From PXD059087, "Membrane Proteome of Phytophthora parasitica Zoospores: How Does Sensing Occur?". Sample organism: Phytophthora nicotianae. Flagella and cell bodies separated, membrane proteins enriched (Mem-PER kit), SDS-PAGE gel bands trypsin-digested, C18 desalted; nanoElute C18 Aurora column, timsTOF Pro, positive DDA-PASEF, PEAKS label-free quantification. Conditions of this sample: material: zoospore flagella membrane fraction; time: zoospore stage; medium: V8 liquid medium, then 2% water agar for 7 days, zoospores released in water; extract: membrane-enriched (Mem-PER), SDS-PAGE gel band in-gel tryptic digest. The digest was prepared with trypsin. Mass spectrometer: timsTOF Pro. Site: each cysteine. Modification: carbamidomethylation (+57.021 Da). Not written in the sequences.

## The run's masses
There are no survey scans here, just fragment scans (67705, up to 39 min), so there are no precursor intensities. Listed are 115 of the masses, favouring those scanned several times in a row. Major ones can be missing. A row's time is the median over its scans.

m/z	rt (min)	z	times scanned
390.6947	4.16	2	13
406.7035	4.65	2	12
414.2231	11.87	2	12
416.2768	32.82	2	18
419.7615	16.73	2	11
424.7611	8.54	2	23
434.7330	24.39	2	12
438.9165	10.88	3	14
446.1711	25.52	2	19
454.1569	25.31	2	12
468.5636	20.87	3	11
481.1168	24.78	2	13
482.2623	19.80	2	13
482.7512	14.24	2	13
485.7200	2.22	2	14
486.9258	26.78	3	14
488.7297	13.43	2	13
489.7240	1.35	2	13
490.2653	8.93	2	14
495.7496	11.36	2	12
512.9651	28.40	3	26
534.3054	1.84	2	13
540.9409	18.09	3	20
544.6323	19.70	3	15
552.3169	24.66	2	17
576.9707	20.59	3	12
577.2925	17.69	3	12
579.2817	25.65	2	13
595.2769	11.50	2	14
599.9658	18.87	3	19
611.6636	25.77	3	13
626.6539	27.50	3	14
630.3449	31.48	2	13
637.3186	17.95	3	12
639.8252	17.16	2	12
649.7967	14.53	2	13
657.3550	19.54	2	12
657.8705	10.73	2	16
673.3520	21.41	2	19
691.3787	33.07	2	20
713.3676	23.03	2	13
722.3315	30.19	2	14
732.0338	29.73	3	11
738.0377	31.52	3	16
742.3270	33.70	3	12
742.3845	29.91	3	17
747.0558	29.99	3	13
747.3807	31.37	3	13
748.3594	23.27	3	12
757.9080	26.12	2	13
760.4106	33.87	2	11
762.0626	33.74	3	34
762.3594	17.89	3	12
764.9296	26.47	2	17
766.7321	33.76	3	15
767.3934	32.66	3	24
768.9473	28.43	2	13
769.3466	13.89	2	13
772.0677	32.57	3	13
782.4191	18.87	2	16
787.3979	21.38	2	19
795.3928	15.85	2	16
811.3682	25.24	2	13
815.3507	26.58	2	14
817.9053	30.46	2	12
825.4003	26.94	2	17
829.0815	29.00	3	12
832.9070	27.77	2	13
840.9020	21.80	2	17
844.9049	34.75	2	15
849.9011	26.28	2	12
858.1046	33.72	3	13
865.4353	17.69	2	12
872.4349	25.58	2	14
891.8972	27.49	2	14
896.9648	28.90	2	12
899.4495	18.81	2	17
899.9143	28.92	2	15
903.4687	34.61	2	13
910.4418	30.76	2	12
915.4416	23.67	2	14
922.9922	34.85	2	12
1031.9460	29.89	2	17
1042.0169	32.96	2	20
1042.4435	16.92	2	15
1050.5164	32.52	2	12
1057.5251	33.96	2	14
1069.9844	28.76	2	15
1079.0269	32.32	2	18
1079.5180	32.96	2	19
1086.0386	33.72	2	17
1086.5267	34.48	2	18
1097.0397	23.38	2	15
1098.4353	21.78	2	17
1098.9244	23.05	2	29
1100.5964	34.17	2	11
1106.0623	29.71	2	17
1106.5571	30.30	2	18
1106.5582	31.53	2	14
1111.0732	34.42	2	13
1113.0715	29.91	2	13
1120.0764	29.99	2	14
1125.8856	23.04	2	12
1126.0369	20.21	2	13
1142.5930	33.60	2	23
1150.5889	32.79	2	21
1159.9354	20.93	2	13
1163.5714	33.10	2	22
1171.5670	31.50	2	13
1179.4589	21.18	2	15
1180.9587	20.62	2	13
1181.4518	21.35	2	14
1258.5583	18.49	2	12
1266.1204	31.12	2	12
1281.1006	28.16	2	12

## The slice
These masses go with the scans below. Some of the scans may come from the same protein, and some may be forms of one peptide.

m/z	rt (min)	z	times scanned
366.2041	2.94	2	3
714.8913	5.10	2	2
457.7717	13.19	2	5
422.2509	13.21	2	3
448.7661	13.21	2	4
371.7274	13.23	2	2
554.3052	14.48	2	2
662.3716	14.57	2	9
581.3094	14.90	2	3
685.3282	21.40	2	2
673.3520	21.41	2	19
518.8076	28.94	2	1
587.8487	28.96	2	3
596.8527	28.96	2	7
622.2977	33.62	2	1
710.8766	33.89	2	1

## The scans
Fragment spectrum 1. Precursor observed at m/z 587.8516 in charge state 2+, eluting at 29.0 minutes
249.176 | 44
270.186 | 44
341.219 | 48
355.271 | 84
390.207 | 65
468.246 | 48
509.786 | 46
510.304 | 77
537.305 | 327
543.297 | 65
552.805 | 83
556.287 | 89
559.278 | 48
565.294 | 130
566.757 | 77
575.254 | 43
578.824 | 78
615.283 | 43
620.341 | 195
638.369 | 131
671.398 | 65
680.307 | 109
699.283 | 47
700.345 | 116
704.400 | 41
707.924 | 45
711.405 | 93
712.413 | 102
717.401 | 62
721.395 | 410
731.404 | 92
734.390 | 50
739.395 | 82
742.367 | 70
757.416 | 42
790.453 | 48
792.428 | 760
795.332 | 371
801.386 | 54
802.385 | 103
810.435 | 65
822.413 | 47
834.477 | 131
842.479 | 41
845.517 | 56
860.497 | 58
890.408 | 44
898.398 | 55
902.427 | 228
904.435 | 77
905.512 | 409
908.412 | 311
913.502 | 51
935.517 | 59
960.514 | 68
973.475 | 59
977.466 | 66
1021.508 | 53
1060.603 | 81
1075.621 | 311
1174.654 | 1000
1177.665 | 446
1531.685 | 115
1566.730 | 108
Possible identities: not identified

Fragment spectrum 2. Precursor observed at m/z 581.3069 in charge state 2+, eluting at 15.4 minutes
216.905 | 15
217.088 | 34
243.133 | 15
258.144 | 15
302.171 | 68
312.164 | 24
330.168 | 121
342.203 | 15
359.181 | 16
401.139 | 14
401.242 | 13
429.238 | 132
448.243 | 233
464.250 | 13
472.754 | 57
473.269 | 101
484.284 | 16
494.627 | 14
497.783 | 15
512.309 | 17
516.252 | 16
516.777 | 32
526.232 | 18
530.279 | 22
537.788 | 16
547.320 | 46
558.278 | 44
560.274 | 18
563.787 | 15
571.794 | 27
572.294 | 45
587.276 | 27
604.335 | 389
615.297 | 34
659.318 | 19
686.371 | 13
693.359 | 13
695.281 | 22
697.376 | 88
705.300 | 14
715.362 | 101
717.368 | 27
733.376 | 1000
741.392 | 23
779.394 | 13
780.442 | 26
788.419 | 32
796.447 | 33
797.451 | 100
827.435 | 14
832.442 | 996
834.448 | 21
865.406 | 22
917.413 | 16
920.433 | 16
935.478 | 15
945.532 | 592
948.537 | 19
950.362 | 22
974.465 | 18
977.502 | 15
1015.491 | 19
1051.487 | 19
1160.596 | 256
Possible identities:
* SELVEGVTAEK	99%
From: Mitochondrial-processing peptidase subunit alpha-2 (AM587_10016990, W2IFE1)
Labelled peaks:
  733.376 y7
  832.442 y8
  945.532 y9
  604.335 y6
  448.243 y4
  429.238 b4
  330.168 b3
  715.362 y7-H2O
  473.269 y9++
  302.171 a3
  547.320 y5
  572.294 p-H2O++
  558.278 b5
  615.297 b6
  530.279 y5-NH3
  1015.491 b10
  537.788 y10++
  342.203 internal ELV
  243.133 internal EL
  258.144 y2-H2O
  401.242 a4

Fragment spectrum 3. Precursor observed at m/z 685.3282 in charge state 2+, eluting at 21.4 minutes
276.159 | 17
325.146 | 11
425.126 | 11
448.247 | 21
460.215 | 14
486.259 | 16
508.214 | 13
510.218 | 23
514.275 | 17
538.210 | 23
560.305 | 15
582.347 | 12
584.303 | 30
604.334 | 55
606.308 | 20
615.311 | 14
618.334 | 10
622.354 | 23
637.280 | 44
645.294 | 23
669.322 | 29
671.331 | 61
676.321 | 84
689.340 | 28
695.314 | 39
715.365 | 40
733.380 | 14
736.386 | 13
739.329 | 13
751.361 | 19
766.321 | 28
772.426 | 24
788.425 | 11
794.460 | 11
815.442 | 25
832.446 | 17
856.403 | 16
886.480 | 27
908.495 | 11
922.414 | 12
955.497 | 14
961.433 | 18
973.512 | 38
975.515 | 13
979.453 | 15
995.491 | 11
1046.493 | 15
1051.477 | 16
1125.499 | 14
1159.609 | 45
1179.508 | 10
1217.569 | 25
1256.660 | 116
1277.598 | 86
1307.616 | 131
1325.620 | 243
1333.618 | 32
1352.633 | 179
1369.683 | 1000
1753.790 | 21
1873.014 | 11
Possible identities:
* SPSELVEGVTAEK + an aluminium ion in place of three protons (+23.958 Da) (site open)	40%
* anything else	60%
From: Mitochondrial-processing peptidase subunit alpha-2 (AM587_10016990, W2IFE1), if the peptide is right
Labelled peaks:
  676.321 p-H2O++
  604.334 y6
  637.280 b6
  715.365 y7-H2O
  766.321 b7
  538.210 b5
  510.218 a5
  448.247 y4
  832.446 y8
  276.159 y2
  733.380 y7
  922.414 b9
  425.126 b4

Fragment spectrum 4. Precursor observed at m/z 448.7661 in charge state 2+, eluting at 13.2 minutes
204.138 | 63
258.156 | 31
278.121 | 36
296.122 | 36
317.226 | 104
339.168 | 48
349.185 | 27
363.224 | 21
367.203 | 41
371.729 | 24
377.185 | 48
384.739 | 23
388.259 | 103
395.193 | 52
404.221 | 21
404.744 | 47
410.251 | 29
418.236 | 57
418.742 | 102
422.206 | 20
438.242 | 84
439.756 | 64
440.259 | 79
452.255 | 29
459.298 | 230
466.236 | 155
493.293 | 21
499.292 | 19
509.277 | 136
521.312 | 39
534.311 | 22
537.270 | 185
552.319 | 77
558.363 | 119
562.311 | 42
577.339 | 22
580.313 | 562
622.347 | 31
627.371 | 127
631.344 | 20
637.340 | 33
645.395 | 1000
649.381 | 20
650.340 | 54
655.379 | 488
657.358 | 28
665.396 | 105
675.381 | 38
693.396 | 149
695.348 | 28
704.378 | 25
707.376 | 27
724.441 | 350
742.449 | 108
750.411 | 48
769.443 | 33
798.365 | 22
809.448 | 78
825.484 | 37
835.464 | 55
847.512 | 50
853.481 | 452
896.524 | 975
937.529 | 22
Possible identities:
* AT[Dehydrated]PSVAAIGK	90%
From: Mitochondrial-processing peptidase subunit alpha-2 (AM587_10016990, W2IFE1)
Labelled peaks:
  645.395 y7
  896.524 p
  580.313 b7
  724.441 y8-H2O
  459.298 y5
  693.396 b8
  509.277 b6
  558.363 y6
  742.449 y8
  317.226 y3
  388.259 y4
  438.242 b5
  440.259 p-NH3++
  552.319 a7
  439.756 p-H2O++
  204.138 y2
  750.411 b9
  339.168 b4
  562.311 b7-H2O
  675.381 b8-H2O
  825.484 y9
  371.729 y8++

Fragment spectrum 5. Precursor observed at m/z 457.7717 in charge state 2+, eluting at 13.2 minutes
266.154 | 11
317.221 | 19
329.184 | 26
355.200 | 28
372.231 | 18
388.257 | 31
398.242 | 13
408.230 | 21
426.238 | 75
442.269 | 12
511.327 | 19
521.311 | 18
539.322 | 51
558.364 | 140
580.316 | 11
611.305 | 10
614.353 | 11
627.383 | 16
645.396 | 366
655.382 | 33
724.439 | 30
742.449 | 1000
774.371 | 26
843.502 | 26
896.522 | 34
Against scan 4, this peptide measures about 18.01 Da heavier. Recurring here: scan 4's y3, y4, y6, y7 and y8. Shifted by that mass: scan 4's y9 to 843.502.
Possible identities:
* ATPSVAAIGK	99%
From: Mitochondrial-processing peptidase subunit alpha-2 (AM587_10016990, W2IFE1)
Labelled peaks:
  742.449 y8
  645.396 y7
  558.364 y6
  426.238 internal PSVAA
  539.322 internal PSVAAI
  388.257 y4
  724.439 y8-H2O
  355.200 internal PSVA
  329.184 internal SVAA
  843.502 y9
  317.221 y3
  627.383 y7-H2O
  442.269 y5-NH3
  580.316 b7-H2O

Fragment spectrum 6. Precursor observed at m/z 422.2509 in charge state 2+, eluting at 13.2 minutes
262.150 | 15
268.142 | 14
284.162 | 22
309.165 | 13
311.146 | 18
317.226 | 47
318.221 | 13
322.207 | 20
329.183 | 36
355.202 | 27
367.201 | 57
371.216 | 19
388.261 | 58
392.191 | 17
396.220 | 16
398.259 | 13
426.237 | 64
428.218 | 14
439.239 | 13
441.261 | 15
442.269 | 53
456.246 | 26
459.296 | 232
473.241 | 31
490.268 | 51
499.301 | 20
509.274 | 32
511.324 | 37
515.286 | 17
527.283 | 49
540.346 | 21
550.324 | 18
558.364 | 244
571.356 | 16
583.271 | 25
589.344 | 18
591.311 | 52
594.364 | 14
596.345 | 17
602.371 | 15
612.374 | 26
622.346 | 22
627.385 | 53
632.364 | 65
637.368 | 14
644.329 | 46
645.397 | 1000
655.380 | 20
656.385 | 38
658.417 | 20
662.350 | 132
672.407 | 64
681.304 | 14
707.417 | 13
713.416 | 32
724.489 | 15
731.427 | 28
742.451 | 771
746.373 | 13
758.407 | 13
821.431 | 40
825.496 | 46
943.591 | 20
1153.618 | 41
Against scan 5, the neutral mass is about 71.04 Da lighter. The peaks in common include scan 5's y4, y6, y7 and y8.
Possible identities:
* TPSVAAIGK	99%
From: Mitochondrial-processing peptidase subunit alpha-2 (AM587_10016990, W2IFE1)
Labelled peaks:
  645.397 y7
  742.451 y8
  558.364 y6
  459.296 y5
  426.237 internal PSVAA
  388.261 y4
  367.201 b4-H2O
  627.385 y7-H2O
  442.269 y5-NH3
  527.283 b6
  329.183 internal SVAA
  509.274 b6-H2O
  355.202 internal PSVA
  456.246 b5
  284.162 internal PSV

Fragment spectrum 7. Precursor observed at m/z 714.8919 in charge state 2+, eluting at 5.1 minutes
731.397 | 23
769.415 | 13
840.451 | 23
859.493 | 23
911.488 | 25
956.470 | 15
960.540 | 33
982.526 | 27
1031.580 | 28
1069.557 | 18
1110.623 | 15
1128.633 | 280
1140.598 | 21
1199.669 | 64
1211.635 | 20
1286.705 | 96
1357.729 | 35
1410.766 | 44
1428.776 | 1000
Possible identities:
* AASAPATKEELAAAK	99%
From: Mitochondrial-processing peptidase subunit alpha-2 (AM587_10016990, W2IFE1)
Labelled peaks:
  1428.776 p
  1128.633 y11
  1286.705 y13
  1199.669 y12
  1357.729 y14
  960.540 y9
  1031.580 y10
  859.493 y8
  731.397 y7
  1140.598 b12
  1211.635 b13
  1069.557 b11
  956.470 b10
  1110.623 y11-H2O

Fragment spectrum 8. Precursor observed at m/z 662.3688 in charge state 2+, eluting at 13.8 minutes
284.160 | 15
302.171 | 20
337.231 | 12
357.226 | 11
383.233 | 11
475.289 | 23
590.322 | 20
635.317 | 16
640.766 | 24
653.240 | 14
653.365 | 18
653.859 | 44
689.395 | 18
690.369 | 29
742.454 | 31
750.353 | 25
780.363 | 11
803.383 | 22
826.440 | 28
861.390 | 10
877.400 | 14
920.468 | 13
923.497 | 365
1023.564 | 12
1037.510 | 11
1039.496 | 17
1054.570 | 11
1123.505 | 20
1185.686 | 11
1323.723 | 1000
Possible identities:
* LSTVPHVDAVASK	99%
From: Mitochondrial-processing peptidase subunit alpha-2 (AM587_10016990, W2IFE1)
Labelled peaks:
  1323.723 p
  923.497 y9
  653.859 p-NH3++
  826.440 y8
  475.289 y5
  302.171 b3
  590.322 y6
  689.395 y7
  653.365 p-H2O++
  284.160 b3-H2O
  920.468 b9
  383.233 b4-H2O

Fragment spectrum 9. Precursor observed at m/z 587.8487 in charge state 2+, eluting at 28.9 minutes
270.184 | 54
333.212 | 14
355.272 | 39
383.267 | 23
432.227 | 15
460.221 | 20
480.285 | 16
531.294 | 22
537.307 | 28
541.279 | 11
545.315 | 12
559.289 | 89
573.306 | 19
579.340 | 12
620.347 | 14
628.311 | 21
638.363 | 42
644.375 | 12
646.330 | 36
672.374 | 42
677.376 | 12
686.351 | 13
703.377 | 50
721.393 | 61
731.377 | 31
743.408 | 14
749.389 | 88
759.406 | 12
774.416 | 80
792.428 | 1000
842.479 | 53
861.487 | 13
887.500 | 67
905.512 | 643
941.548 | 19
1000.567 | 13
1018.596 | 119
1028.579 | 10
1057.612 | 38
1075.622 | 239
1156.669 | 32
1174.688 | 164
Possible identities:
* VGLIAT[Dehydrated]TGFVSK	75%
* VGLIATT[Dehydrated]GFVSK	15%
Localization is not certain.
From: Mitochondrial-processing peptidase subunit alpha-2 (AM587_10016990, W2IFE1)
Labelled peaks (best match):
  792.428 y8
  905.512 y9
  1075.622 y11
  1174.688 p
  1018.596 y10
  774.416 y8-H2O
  887.500 y9-H2O
  721.393 y7
  270.184 b3
  842.479 b9
  703.377 y7-H2O
  638.363 y6
  355.272 a4
  1057.612 y11-H2O
  537.307 y5
  383.267 b4
  941.548 b10
  480.285 y4
  333.212 y3
  620.347 y6-H2O
  579.340 p-NH3++
  1028.579 b11

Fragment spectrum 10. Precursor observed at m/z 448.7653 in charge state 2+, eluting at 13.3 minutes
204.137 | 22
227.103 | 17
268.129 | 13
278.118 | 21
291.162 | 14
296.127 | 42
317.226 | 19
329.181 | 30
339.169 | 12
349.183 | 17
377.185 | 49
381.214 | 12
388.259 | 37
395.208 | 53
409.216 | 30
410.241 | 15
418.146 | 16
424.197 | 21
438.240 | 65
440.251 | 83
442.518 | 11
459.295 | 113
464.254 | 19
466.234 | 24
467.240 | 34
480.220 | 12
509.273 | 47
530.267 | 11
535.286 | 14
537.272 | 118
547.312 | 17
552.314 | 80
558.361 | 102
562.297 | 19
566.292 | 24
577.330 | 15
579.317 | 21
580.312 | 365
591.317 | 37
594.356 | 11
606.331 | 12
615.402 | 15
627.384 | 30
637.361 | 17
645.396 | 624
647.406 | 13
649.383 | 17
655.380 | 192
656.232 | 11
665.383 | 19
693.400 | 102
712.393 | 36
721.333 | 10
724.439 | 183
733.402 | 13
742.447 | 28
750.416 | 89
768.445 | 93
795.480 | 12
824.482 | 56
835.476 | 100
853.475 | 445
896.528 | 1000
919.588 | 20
The same precursor as scan 4 and at about the same time. Recurring here: scan 4's b9, y2, y3, y4, y5, y6, y7 and y8.
Possible identities:
* AT[Dehydrated]PSVAAIGK	85%
* anything else	15%
From: Mitochondrial-processing peptidase subunit alpha-2 (AM587_10016990, W2IFE1)
Labelled peaks:
  896.528 p
  645.396 y7
  580.312 b7
  724.439 y8-H2O
  459.295 y5
  693.400 b8
  558.361 y6
  750.416 b9
  440.251 p-NH3++
  552.314 a7
  438.240 b5
  509.273 b6
  388.259 y4
  627.384 y7-H2O
  329.181 internal SVAA
  742.447 y8
  204.137 y2
  562.297 b7-H2O
  317.226 y3
  410.241 a5
  268.129 internal T[Dehydrated]PS
  339.169 b4

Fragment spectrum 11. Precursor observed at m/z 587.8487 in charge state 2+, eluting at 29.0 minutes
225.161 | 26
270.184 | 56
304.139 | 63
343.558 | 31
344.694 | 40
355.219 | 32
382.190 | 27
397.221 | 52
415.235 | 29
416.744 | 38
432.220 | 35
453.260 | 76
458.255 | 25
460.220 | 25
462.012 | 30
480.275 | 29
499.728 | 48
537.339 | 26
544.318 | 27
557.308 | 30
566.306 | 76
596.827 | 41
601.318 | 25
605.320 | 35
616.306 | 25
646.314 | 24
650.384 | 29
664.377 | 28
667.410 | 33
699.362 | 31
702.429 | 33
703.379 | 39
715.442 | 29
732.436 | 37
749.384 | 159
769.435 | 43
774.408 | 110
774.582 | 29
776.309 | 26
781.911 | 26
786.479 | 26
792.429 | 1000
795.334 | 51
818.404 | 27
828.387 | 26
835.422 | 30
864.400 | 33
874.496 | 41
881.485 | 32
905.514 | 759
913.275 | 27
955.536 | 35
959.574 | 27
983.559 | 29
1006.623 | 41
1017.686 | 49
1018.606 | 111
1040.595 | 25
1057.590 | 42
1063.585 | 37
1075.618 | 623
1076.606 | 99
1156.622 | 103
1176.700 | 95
Possible identities:
* VGLIATT[Dehydrated]GFVSK	35%
* VGLIAT[Dehydrated]TGFVSK	35%
* VGLIATTGFVS[Dehydrated]K	15%
Localization is not certain.
From: Mitochondrial-processing peptidase subunit alpha-2 (AM587_10016990, W2IFE1)
Labelled peaks (best match):
  792.429 y8
  905.514 y9
  1075.618 y11
  1018.606 y10
  453.260 y9++
  270.184 b3
  703.379 y7-H2O
  537.339 b6-H2O

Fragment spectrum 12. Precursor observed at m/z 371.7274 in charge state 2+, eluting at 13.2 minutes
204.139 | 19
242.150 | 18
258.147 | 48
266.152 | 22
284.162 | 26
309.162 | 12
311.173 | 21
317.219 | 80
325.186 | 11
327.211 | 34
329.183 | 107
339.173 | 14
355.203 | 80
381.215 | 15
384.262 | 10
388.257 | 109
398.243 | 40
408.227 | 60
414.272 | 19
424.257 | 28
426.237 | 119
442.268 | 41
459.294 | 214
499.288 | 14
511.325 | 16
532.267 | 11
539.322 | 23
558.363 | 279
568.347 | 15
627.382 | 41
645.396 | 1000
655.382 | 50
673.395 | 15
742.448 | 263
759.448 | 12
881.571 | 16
Against scan 6, the neutral mass is about 101.05 Da lighter. Recurring here: that scan's y4, y5, y6 and y7. Shifted by that mass: scan 6's b5 to 355.203 (b4 here), b6 to 426.237 (b5 here).
Possible identities:
* PSVAAIGK	99%
From: Mitochondrial-processing peptidase subunit alpha-2 (AM587_10016990, W2IFE1)
Labelled peaks:
  645.396 y7
  558.363 y6
  742.448 p
  459.294 y5
  426.237 b5
  388.257 y4
  329.183 internal SVAA
  355.203 b4
  317.219 y3
  408.227 b5-H2O
  258.147 internal SVA
  627.382 y7-H2O
  442.268 y5-NH3
  398.243 a5
  284.162 b3
  539.322 b6
  266.152 b3-H2O
  242.150 internal VAA
  511.325 a6

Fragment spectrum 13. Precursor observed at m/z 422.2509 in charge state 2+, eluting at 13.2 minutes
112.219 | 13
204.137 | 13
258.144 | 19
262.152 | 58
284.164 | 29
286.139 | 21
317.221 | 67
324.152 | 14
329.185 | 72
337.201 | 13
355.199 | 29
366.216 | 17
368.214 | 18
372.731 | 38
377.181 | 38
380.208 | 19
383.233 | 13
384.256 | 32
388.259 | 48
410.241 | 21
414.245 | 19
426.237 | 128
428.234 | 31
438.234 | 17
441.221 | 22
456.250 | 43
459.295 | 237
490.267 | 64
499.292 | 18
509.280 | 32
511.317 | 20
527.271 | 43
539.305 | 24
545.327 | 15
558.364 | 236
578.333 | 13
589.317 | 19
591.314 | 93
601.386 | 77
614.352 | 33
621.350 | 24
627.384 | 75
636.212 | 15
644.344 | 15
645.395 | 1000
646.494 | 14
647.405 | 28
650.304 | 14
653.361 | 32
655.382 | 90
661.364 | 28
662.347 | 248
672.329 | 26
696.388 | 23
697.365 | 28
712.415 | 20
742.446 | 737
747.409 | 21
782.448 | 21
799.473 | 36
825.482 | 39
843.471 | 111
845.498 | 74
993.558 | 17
The same precursor as scan 6 and at about the same time. The peaks in common include scan 6's b5, y4, y5, y6, y7 and y8.
Possible identities:
* TPSVAAIGK	99%
From: Mitochondrial-processing peptidase subunit alpha-2 (AM587_10016990, W2IFE1)
Labelled peaks:
  645.395 y7
  742.446 y8
  459.295 y5
  558.364 y6
  426.237 internal PSVAA
  627.384 y7-H2O
  329.185 internal SVAA
  317.221 y3
  388.259 y4
  456.250 b5
  509.280 b6-H2O
  284.164 internal PSV
  355.199 internal PSVA
  286.139 b3
  258.144 a3
  438.234 b5-H2O
  204.137 y2

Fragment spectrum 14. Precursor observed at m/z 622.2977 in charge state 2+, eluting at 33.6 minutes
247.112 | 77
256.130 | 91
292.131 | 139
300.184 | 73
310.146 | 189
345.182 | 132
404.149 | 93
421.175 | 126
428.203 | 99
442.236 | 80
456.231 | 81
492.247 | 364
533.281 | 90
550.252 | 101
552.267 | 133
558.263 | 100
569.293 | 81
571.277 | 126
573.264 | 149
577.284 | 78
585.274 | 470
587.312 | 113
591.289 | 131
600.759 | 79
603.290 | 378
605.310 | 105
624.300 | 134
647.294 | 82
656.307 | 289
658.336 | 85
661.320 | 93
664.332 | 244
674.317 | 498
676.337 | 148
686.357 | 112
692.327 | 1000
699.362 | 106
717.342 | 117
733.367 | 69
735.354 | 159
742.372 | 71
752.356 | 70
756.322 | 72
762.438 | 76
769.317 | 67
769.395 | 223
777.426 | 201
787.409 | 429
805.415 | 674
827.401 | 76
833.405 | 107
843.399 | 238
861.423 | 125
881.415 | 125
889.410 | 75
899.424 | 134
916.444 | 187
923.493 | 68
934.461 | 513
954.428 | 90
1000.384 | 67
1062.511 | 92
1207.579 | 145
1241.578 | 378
Possible identities:
* TTAAFEALEQY	99%
From: Mitochondrial-processing peptidase subunit alpha-2 (AM587_10016990, W2IFE1)
Labelled peaks:
  692.327 b7
  805.415 b8
  934.461 b9
  674.317 b7-H2O
  787.409 b8-H2O
  603.290 b6-H2O
  492.247 b5
  664.332 a7
  310.146 y2
  916.444 b9-H2O
  292.131 y2-H2O
  899.424 y7
  552.267 y4
  345.182 b4
  421.175 y3-H2O
  881.415 y7-H2O
  1062.511 b10
  256.130 b3-H2O
  442.236 internal ALEQ
  752.356 y6

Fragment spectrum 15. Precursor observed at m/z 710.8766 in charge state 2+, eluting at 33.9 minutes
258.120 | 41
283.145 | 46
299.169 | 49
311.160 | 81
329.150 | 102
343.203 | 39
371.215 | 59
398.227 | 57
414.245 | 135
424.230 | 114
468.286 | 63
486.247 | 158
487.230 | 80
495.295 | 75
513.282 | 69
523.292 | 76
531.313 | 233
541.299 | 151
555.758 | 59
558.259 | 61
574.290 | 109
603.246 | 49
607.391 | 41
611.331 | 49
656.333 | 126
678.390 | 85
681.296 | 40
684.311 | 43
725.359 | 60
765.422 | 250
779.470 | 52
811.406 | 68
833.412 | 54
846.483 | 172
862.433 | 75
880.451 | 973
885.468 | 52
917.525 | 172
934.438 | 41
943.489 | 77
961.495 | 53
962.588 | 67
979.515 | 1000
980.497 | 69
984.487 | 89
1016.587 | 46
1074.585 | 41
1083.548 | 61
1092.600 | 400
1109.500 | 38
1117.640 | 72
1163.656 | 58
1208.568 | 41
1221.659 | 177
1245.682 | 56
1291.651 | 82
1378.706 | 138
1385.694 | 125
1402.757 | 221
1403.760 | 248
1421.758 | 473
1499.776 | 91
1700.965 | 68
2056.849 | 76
Possible identities:
* EAGALVDSFAAELK	90%
From: Mitochondrial-processing peptidase subunit alpha-2 (AM587_10016990, W2IFE1)
Labelled peaks:
  979.515 y9
  880.451 y8
  1092.600 y10
  765.422 y7
  531.313 y5
  541.299 b6
  656.333 b7
  424.230 b5-H2O
  329.150 b4
  678.390 y6
  523.292 b6-H2O
  862.433 y8-H2O
  725.359 b8-H2O
  1163.656 y11
  961.495 y9-H2O
  1074.585 y10-H2O

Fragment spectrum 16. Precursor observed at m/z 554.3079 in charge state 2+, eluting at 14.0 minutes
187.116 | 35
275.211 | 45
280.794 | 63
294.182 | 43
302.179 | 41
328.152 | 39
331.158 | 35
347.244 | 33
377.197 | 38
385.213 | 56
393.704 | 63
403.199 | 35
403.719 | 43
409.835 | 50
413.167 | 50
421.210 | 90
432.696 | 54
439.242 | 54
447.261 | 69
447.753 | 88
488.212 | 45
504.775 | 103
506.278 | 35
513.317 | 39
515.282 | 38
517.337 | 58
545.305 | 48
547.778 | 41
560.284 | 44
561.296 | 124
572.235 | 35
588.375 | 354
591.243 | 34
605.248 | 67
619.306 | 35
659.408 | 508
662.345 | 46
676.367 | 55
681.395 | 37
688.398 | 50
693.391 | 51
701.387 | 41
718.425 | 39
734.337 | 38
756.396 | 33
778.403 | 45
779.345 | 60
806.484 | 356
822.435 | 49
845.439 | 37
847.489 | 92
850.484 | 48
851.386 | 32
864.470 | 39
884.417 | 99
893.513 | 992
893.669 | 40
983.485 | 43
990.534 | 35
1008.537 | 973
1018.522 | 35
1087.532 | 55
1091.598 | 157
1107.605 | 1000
Possible identities:
* VDSFAAELKK	99%
From: Mitochondrial-processing peptidase subunit alpha-2 (AM587_10016990, W2IFE1)
Labelled peaks:
  1107.605 p
  893.513 y8
  1008.537 y9
  659.408 y6
  806.484 y7
  588.375 y5
  504.775 y9++
  447.261 y8++
  517.337 y4
  385.213 internal AAEL
  545.305 p-H2O++
  275.211 y2
  990.534 y9-H2O

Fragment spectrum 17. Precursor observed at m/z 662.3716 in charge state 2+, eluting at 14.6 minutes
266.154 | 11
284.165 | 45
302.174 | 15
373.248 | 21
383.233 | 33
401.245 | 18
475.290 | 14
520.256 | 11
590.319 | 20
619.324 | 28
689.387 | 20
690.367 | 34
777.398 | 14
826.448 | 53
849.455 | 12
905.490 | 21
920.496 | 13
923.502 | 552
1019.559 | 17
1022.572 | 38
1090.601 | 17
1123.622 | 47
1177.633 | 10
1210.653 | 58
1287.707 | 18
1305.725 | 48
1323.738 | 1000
Same precursor as scan 8. Recurring here: that scan's b3, y5, y6, y7, y8 and y9.
Possible identities:
* LSTVPHVDAVASK	99%
From: Mitochondrial-processing peptidase subunit alpha-2 (AM587_10016990, W2IFE1)
Labelled peaks:
  1323.738 p
  923.502 y9
  1210.653 y12
  826.448 y8
  1123.622 y11
  284.165 b3-H2O
  1022.572 y10
  383.233 b4-H2O
  619.324 internal PHVDAV
  373.248 a4
  905.490 y9-H2O
  689.387 y7
  590.319 y6
  401.245 b4
  1090.601 b11
  1019.559 b10
  302.174 b3
  475.290 y5
  920.496 b9
  849.455 b8
  520.256 internal PHVDA
  1177.633 b12

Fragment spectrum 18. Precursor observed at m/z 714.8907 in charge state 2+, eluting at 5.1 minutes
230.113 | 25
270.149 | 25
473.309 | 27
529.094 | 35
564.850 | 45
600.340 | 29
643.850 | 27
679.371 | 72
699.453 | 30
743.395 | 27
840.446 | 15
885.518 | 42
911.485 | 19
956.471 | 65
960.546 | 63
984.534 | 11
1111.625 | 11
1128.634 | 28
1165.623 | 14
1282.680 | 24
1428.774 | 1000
Same precursor as scan 7 and at about the same time. Recurring here: that scan's b10, y9 and y11.
Possible identities:
* AASAPATKEELAAAK	99%
From: Mitochondrial-processing peptidase subunit alpha-2 (AM587_10016990, W2IFE1)
Labelled peaks:
  1428.774 p
  679.371 y14++
  956.471 b10
  960.546 y9
  600.340 y12++
  1128.634 y11
  473.309 y5
  643.850 y13++
  230.113 b3
  1282.680 b14

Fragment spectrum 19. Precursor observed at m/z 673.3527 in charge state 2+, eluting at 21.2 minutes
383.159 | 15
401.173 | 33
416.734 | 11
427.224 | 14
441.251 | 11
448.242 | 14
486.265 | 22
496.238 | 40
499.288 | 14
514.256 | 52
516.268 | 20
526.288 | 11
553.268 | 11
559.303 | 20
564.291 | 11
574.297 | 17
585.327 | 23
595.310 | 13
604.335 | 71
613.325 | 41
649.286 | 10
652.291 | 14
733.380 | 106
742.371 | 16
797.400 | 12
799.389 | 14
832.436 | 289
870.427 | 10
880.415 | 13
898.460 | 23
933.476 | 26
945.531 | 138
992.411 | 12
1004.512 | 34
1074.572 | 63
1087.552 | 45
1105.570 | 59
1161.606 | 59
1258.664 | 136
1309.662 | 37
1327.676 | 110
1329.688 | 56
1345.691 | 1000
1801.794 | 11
Against scan 2, this peptide measures about 184.09 Da heavier. Recurring here: that scan's y4, y6, y7 and y9. Moved by the same mass: scan 2's b3 to 514.256 (b5 here), b4 to 613.325 (b6 here), b5 to 742.371 (b7 here), b6 to 799.389 (b8 here).
Possible identities:
* SPSELVEGVTAEK	99%
From: Mitochondrial-processing peptidase subunit alpha-2 (AM587_10016990, W2IFE1)
Labelled peaks:
  1345.691 p
  945.531 y9
  1258.664 y12
  733.380 y7
  604.335 y6
  1074.572 y10
  1161.606 y11
  514.256 b5
  613.325 b6
  496.238 b5-H2O
  401.173 b4
  898.460 b9
  585.327 a6
  742.371 b7
  383.159 b4-H2O
  799.389 b8
  427.224 internal PSEL
  448.242 y4
  595.310 b6-H2O
  526.288 internal PSELV
  416.734 y8++
Likely interfering peptide: LETATPEMLGSAK (2+, m/z 674.35): b5 516.268, y8 832.436, y9 933.476, y10 1004.512, y11 1105.570

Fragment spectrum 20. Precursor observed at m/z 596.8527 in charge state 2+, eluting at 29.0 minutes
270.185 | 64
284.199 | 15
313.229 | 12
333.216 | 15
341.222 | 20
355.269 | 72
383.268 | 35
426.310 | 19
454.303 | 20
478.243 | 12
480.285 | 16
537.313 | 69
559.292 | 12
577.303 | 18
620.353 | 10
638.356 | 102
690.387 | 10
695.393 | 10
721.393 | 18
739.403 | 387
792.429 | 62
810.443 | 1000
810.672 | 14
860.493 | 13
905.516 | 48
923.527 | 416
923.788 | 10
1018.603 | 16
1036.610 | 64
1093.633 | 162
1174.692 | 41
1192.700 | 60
Possible identities:
* VGLIATTGFVSK	99%
From: Mitochondrial-processing peptidase subunit alpha-2 (AM587_10016990, W2IFE1)
Labelled peaks:
  810.443 y8
  923.527 y9
  739.403 y7
  1093.633 y11
  638.356 y6
  270.185 b3
  1036.610 y10
  792.429 y8-H2O
  1192.700 p
  905.516 y9-H2O
  383.268 b4
  454.303 b5
  426.310 a5
  721.393 y7-H2O
  1018.603 y10-H2O
  480.285 y4
  333.216 y3
  284.199 internal GLI
  860.493 b9

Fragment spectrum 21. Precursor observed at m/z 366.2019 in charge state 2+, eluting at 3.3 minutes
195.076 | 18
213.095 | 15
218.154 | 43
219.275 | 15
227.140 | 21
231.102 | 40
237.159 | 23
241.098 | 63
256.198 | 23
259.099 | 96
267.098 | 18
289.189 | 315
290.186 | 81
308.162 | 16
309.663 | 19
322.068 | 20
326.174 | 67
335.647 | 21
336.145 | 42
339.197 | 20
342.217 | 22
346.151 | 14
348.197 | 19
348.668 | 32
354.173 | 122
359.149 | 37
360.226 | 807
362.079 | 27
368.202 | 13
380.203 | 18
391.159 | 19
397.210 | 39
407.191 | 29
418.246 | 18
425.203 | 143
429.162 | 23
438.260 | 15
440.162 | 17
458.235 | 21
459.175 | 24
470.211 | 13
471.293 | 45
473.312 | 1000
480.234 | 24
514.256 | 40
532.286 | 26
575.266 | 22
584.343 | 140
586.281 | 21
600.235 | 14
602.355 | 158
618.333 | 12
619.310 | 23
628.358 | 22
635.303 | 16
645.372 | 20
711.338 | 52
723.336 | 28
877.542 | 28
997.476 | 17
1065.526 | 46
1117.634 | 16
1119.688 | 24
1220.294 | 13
Possible identities:
* EELAAAK	99%
From: Mitochondrial-processing peptidase subunit alpha-2 (AM587_10016990, W2IFE1)
Labelled peaks:
  473.312 y5
  360.226 y4
  289.189 y3
  602.355 y6
  425.203 b4-H2O
  584.343 y6-H2O
  354.173 b3-H2O
  218.154 y2
  514.256 b5
  231.102 a2
  237.159 y5++
  342.217 y4-H2O

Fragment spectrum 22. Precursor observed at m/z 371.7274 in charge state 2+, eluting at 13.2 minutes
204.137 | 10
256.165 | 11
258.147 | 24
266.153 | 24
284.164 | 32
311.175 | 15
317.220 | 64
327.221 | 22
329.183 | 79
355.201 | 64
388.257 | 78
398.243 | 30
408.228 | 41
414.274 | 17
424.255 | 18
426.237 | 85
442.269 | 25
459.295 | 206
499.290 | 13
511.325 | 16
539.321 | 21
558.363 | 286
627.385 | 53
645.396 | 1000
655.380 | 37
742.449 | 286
Same precursor as scan 12 and at about the same time. Shared peaks include that scan's b4, b5, b6, y3, y4, y5, y6 and y7.
Possible identities:
* PSVAAIGK	99%
From: Mitochondrial-processing peptidase subunit alpha-2 (AM587_10016990, W2IFE1)
Labelled peaks:
  645.396 y7
  558.363 y6
  742.449 p
  459.295 y5
  426.237 b5
  329.183 internal SVAA
  388.257 y4
  317.220 y3
  355.201 b4
  627.385 y7-H2O
  408.228 b5-H2O
  284.164 b3
  398.243 a5
  442.269 y5-NH3
  266.153 b3-H2O
  258.147 internal SVA
  539.321 b6
  511.325 a6
  256.165 a3
  204.137 y2

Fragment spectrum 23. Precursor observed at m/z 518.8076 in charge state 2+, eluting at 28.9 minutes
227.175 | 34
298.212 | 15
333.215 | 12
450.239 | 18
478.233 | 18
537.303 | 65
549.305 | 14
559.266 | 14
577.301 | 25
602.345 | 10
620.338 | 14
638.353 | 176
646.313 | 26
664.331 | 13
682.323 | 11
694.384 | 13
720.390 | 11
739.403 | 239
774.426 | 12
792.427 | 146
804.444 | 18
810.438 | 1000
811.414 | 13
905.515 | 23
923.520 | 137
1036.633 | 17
Relative to scan 20, this peptide measures about 156.09 Da lighter. Recurring here: scan 20's y3, y6, y7, y8 and y9. Moved by the same mass: that scan's b4 to 227.175 (b2 here), b5 to 298.212 (b3 here).
Possible identities:
* LIATTGFVSK	99%
From: Mitochondrial-processing peptidase subunit alpha-2 (AM587_10016990, W2IFE1)
Labelled peaks:
  810.438 y8
  739.403 y7
  638.353 y6
  792.427 y8-H2O
  923.520 y9
  537.303 y5
  227.175 b2
  905.515 y9-H2O
  298.212 b3
  620.338 y6-H2O
  333.215 y3

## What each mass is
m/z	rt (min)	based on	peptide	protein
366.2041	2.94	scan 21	EELAAAK	Mitochondrial-processing peptidase subunit alpha-2 (W2IFE1)
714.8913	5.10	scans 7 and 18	AASAPATKEELAAAK	Mitochondrial-processing peptidase subunit alpha-2 (W2IFE1)
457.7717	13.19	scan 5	ATPSVAAIGK	Mitochondrial-processing peptidase subunit alpha-2 (W2IFE1)
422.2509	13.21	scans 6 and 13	TPSVAAIGK	Mitochondrial-processing peptidase subunit alpha-2 (W2IFE1)
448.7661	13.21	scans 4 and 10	AT[Dehydrated]PSVAAIGK	Mitochondrial-processing peptidase subunit alpha-2 (W2IFE1)
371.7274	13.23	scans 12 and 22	PSVAAIGK	Mitochondrial-processing peptidase subunit alpha-2 (W2IFE1)
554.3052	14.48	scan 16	VDSFAAELKK	Mitochondrial-processing peptidase subunit alpha-2 (W2IFE1)
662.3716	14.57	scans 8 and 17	LSTVPHVDAVASK	Mitochondrial-processing peptidase subunit alpha-2 (W2IFE1)
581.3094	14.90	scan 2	SELVEGVTAEK	Mitochondrial-processing peptidase subunit alpha-2 (W2IFE1)
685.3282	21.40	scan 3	SPSELVEGVTAEK with an aluminium ion in place of three protons (+23.958 Da); the site is not settled (only a guess)	Mitochondrial-processing peptidase subunit alpha-2 (W2IFE1), if the peptide is right
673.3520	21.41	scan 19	SPSELVEGVTAEK	Mitochondrial-processing peptidase subunit alpha-2 (W2IFE1)
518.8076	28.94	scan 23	LIATTGFVSK	Mitochondrial-processing peptidase subunit alpha-2 (W2IFE1)
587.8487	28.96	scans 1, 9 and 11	VGLIAT[Dehydrated]TGFVSK (site uncertain)	Mitochondrial-processing peptidase subunit alpha-2 (W2IFE1)
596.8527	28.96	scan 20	VGLIATTGFVSK	Mitochondrial-processing peptidase subunit alpha-2 (W2IFE1)
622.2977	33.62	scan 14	TTAAFEALEQY	Mitochondrial-processing peptidase subunit alpha-2 (W2IFE1)
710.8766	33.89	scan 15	EAGALVDSFAAELK	Mitochondrial-processing peptidase subunit alpha-2 (W2IFE1)

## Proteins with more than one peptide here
- Scans 2, 4, 5, 6, 7, 8, 9, 10, 11, 12, 13, 14, 15, 16, 17, 18, 19, 20, 21, 22 and 23: 13 peptides of Mitochondrial-processing peptidase subunit alpha-2 (AM587_10016990, W2IFE1). These scans cover residues 338-378, 388-412 and 423-445 of its 447 residues. Scan 3 may belong here too.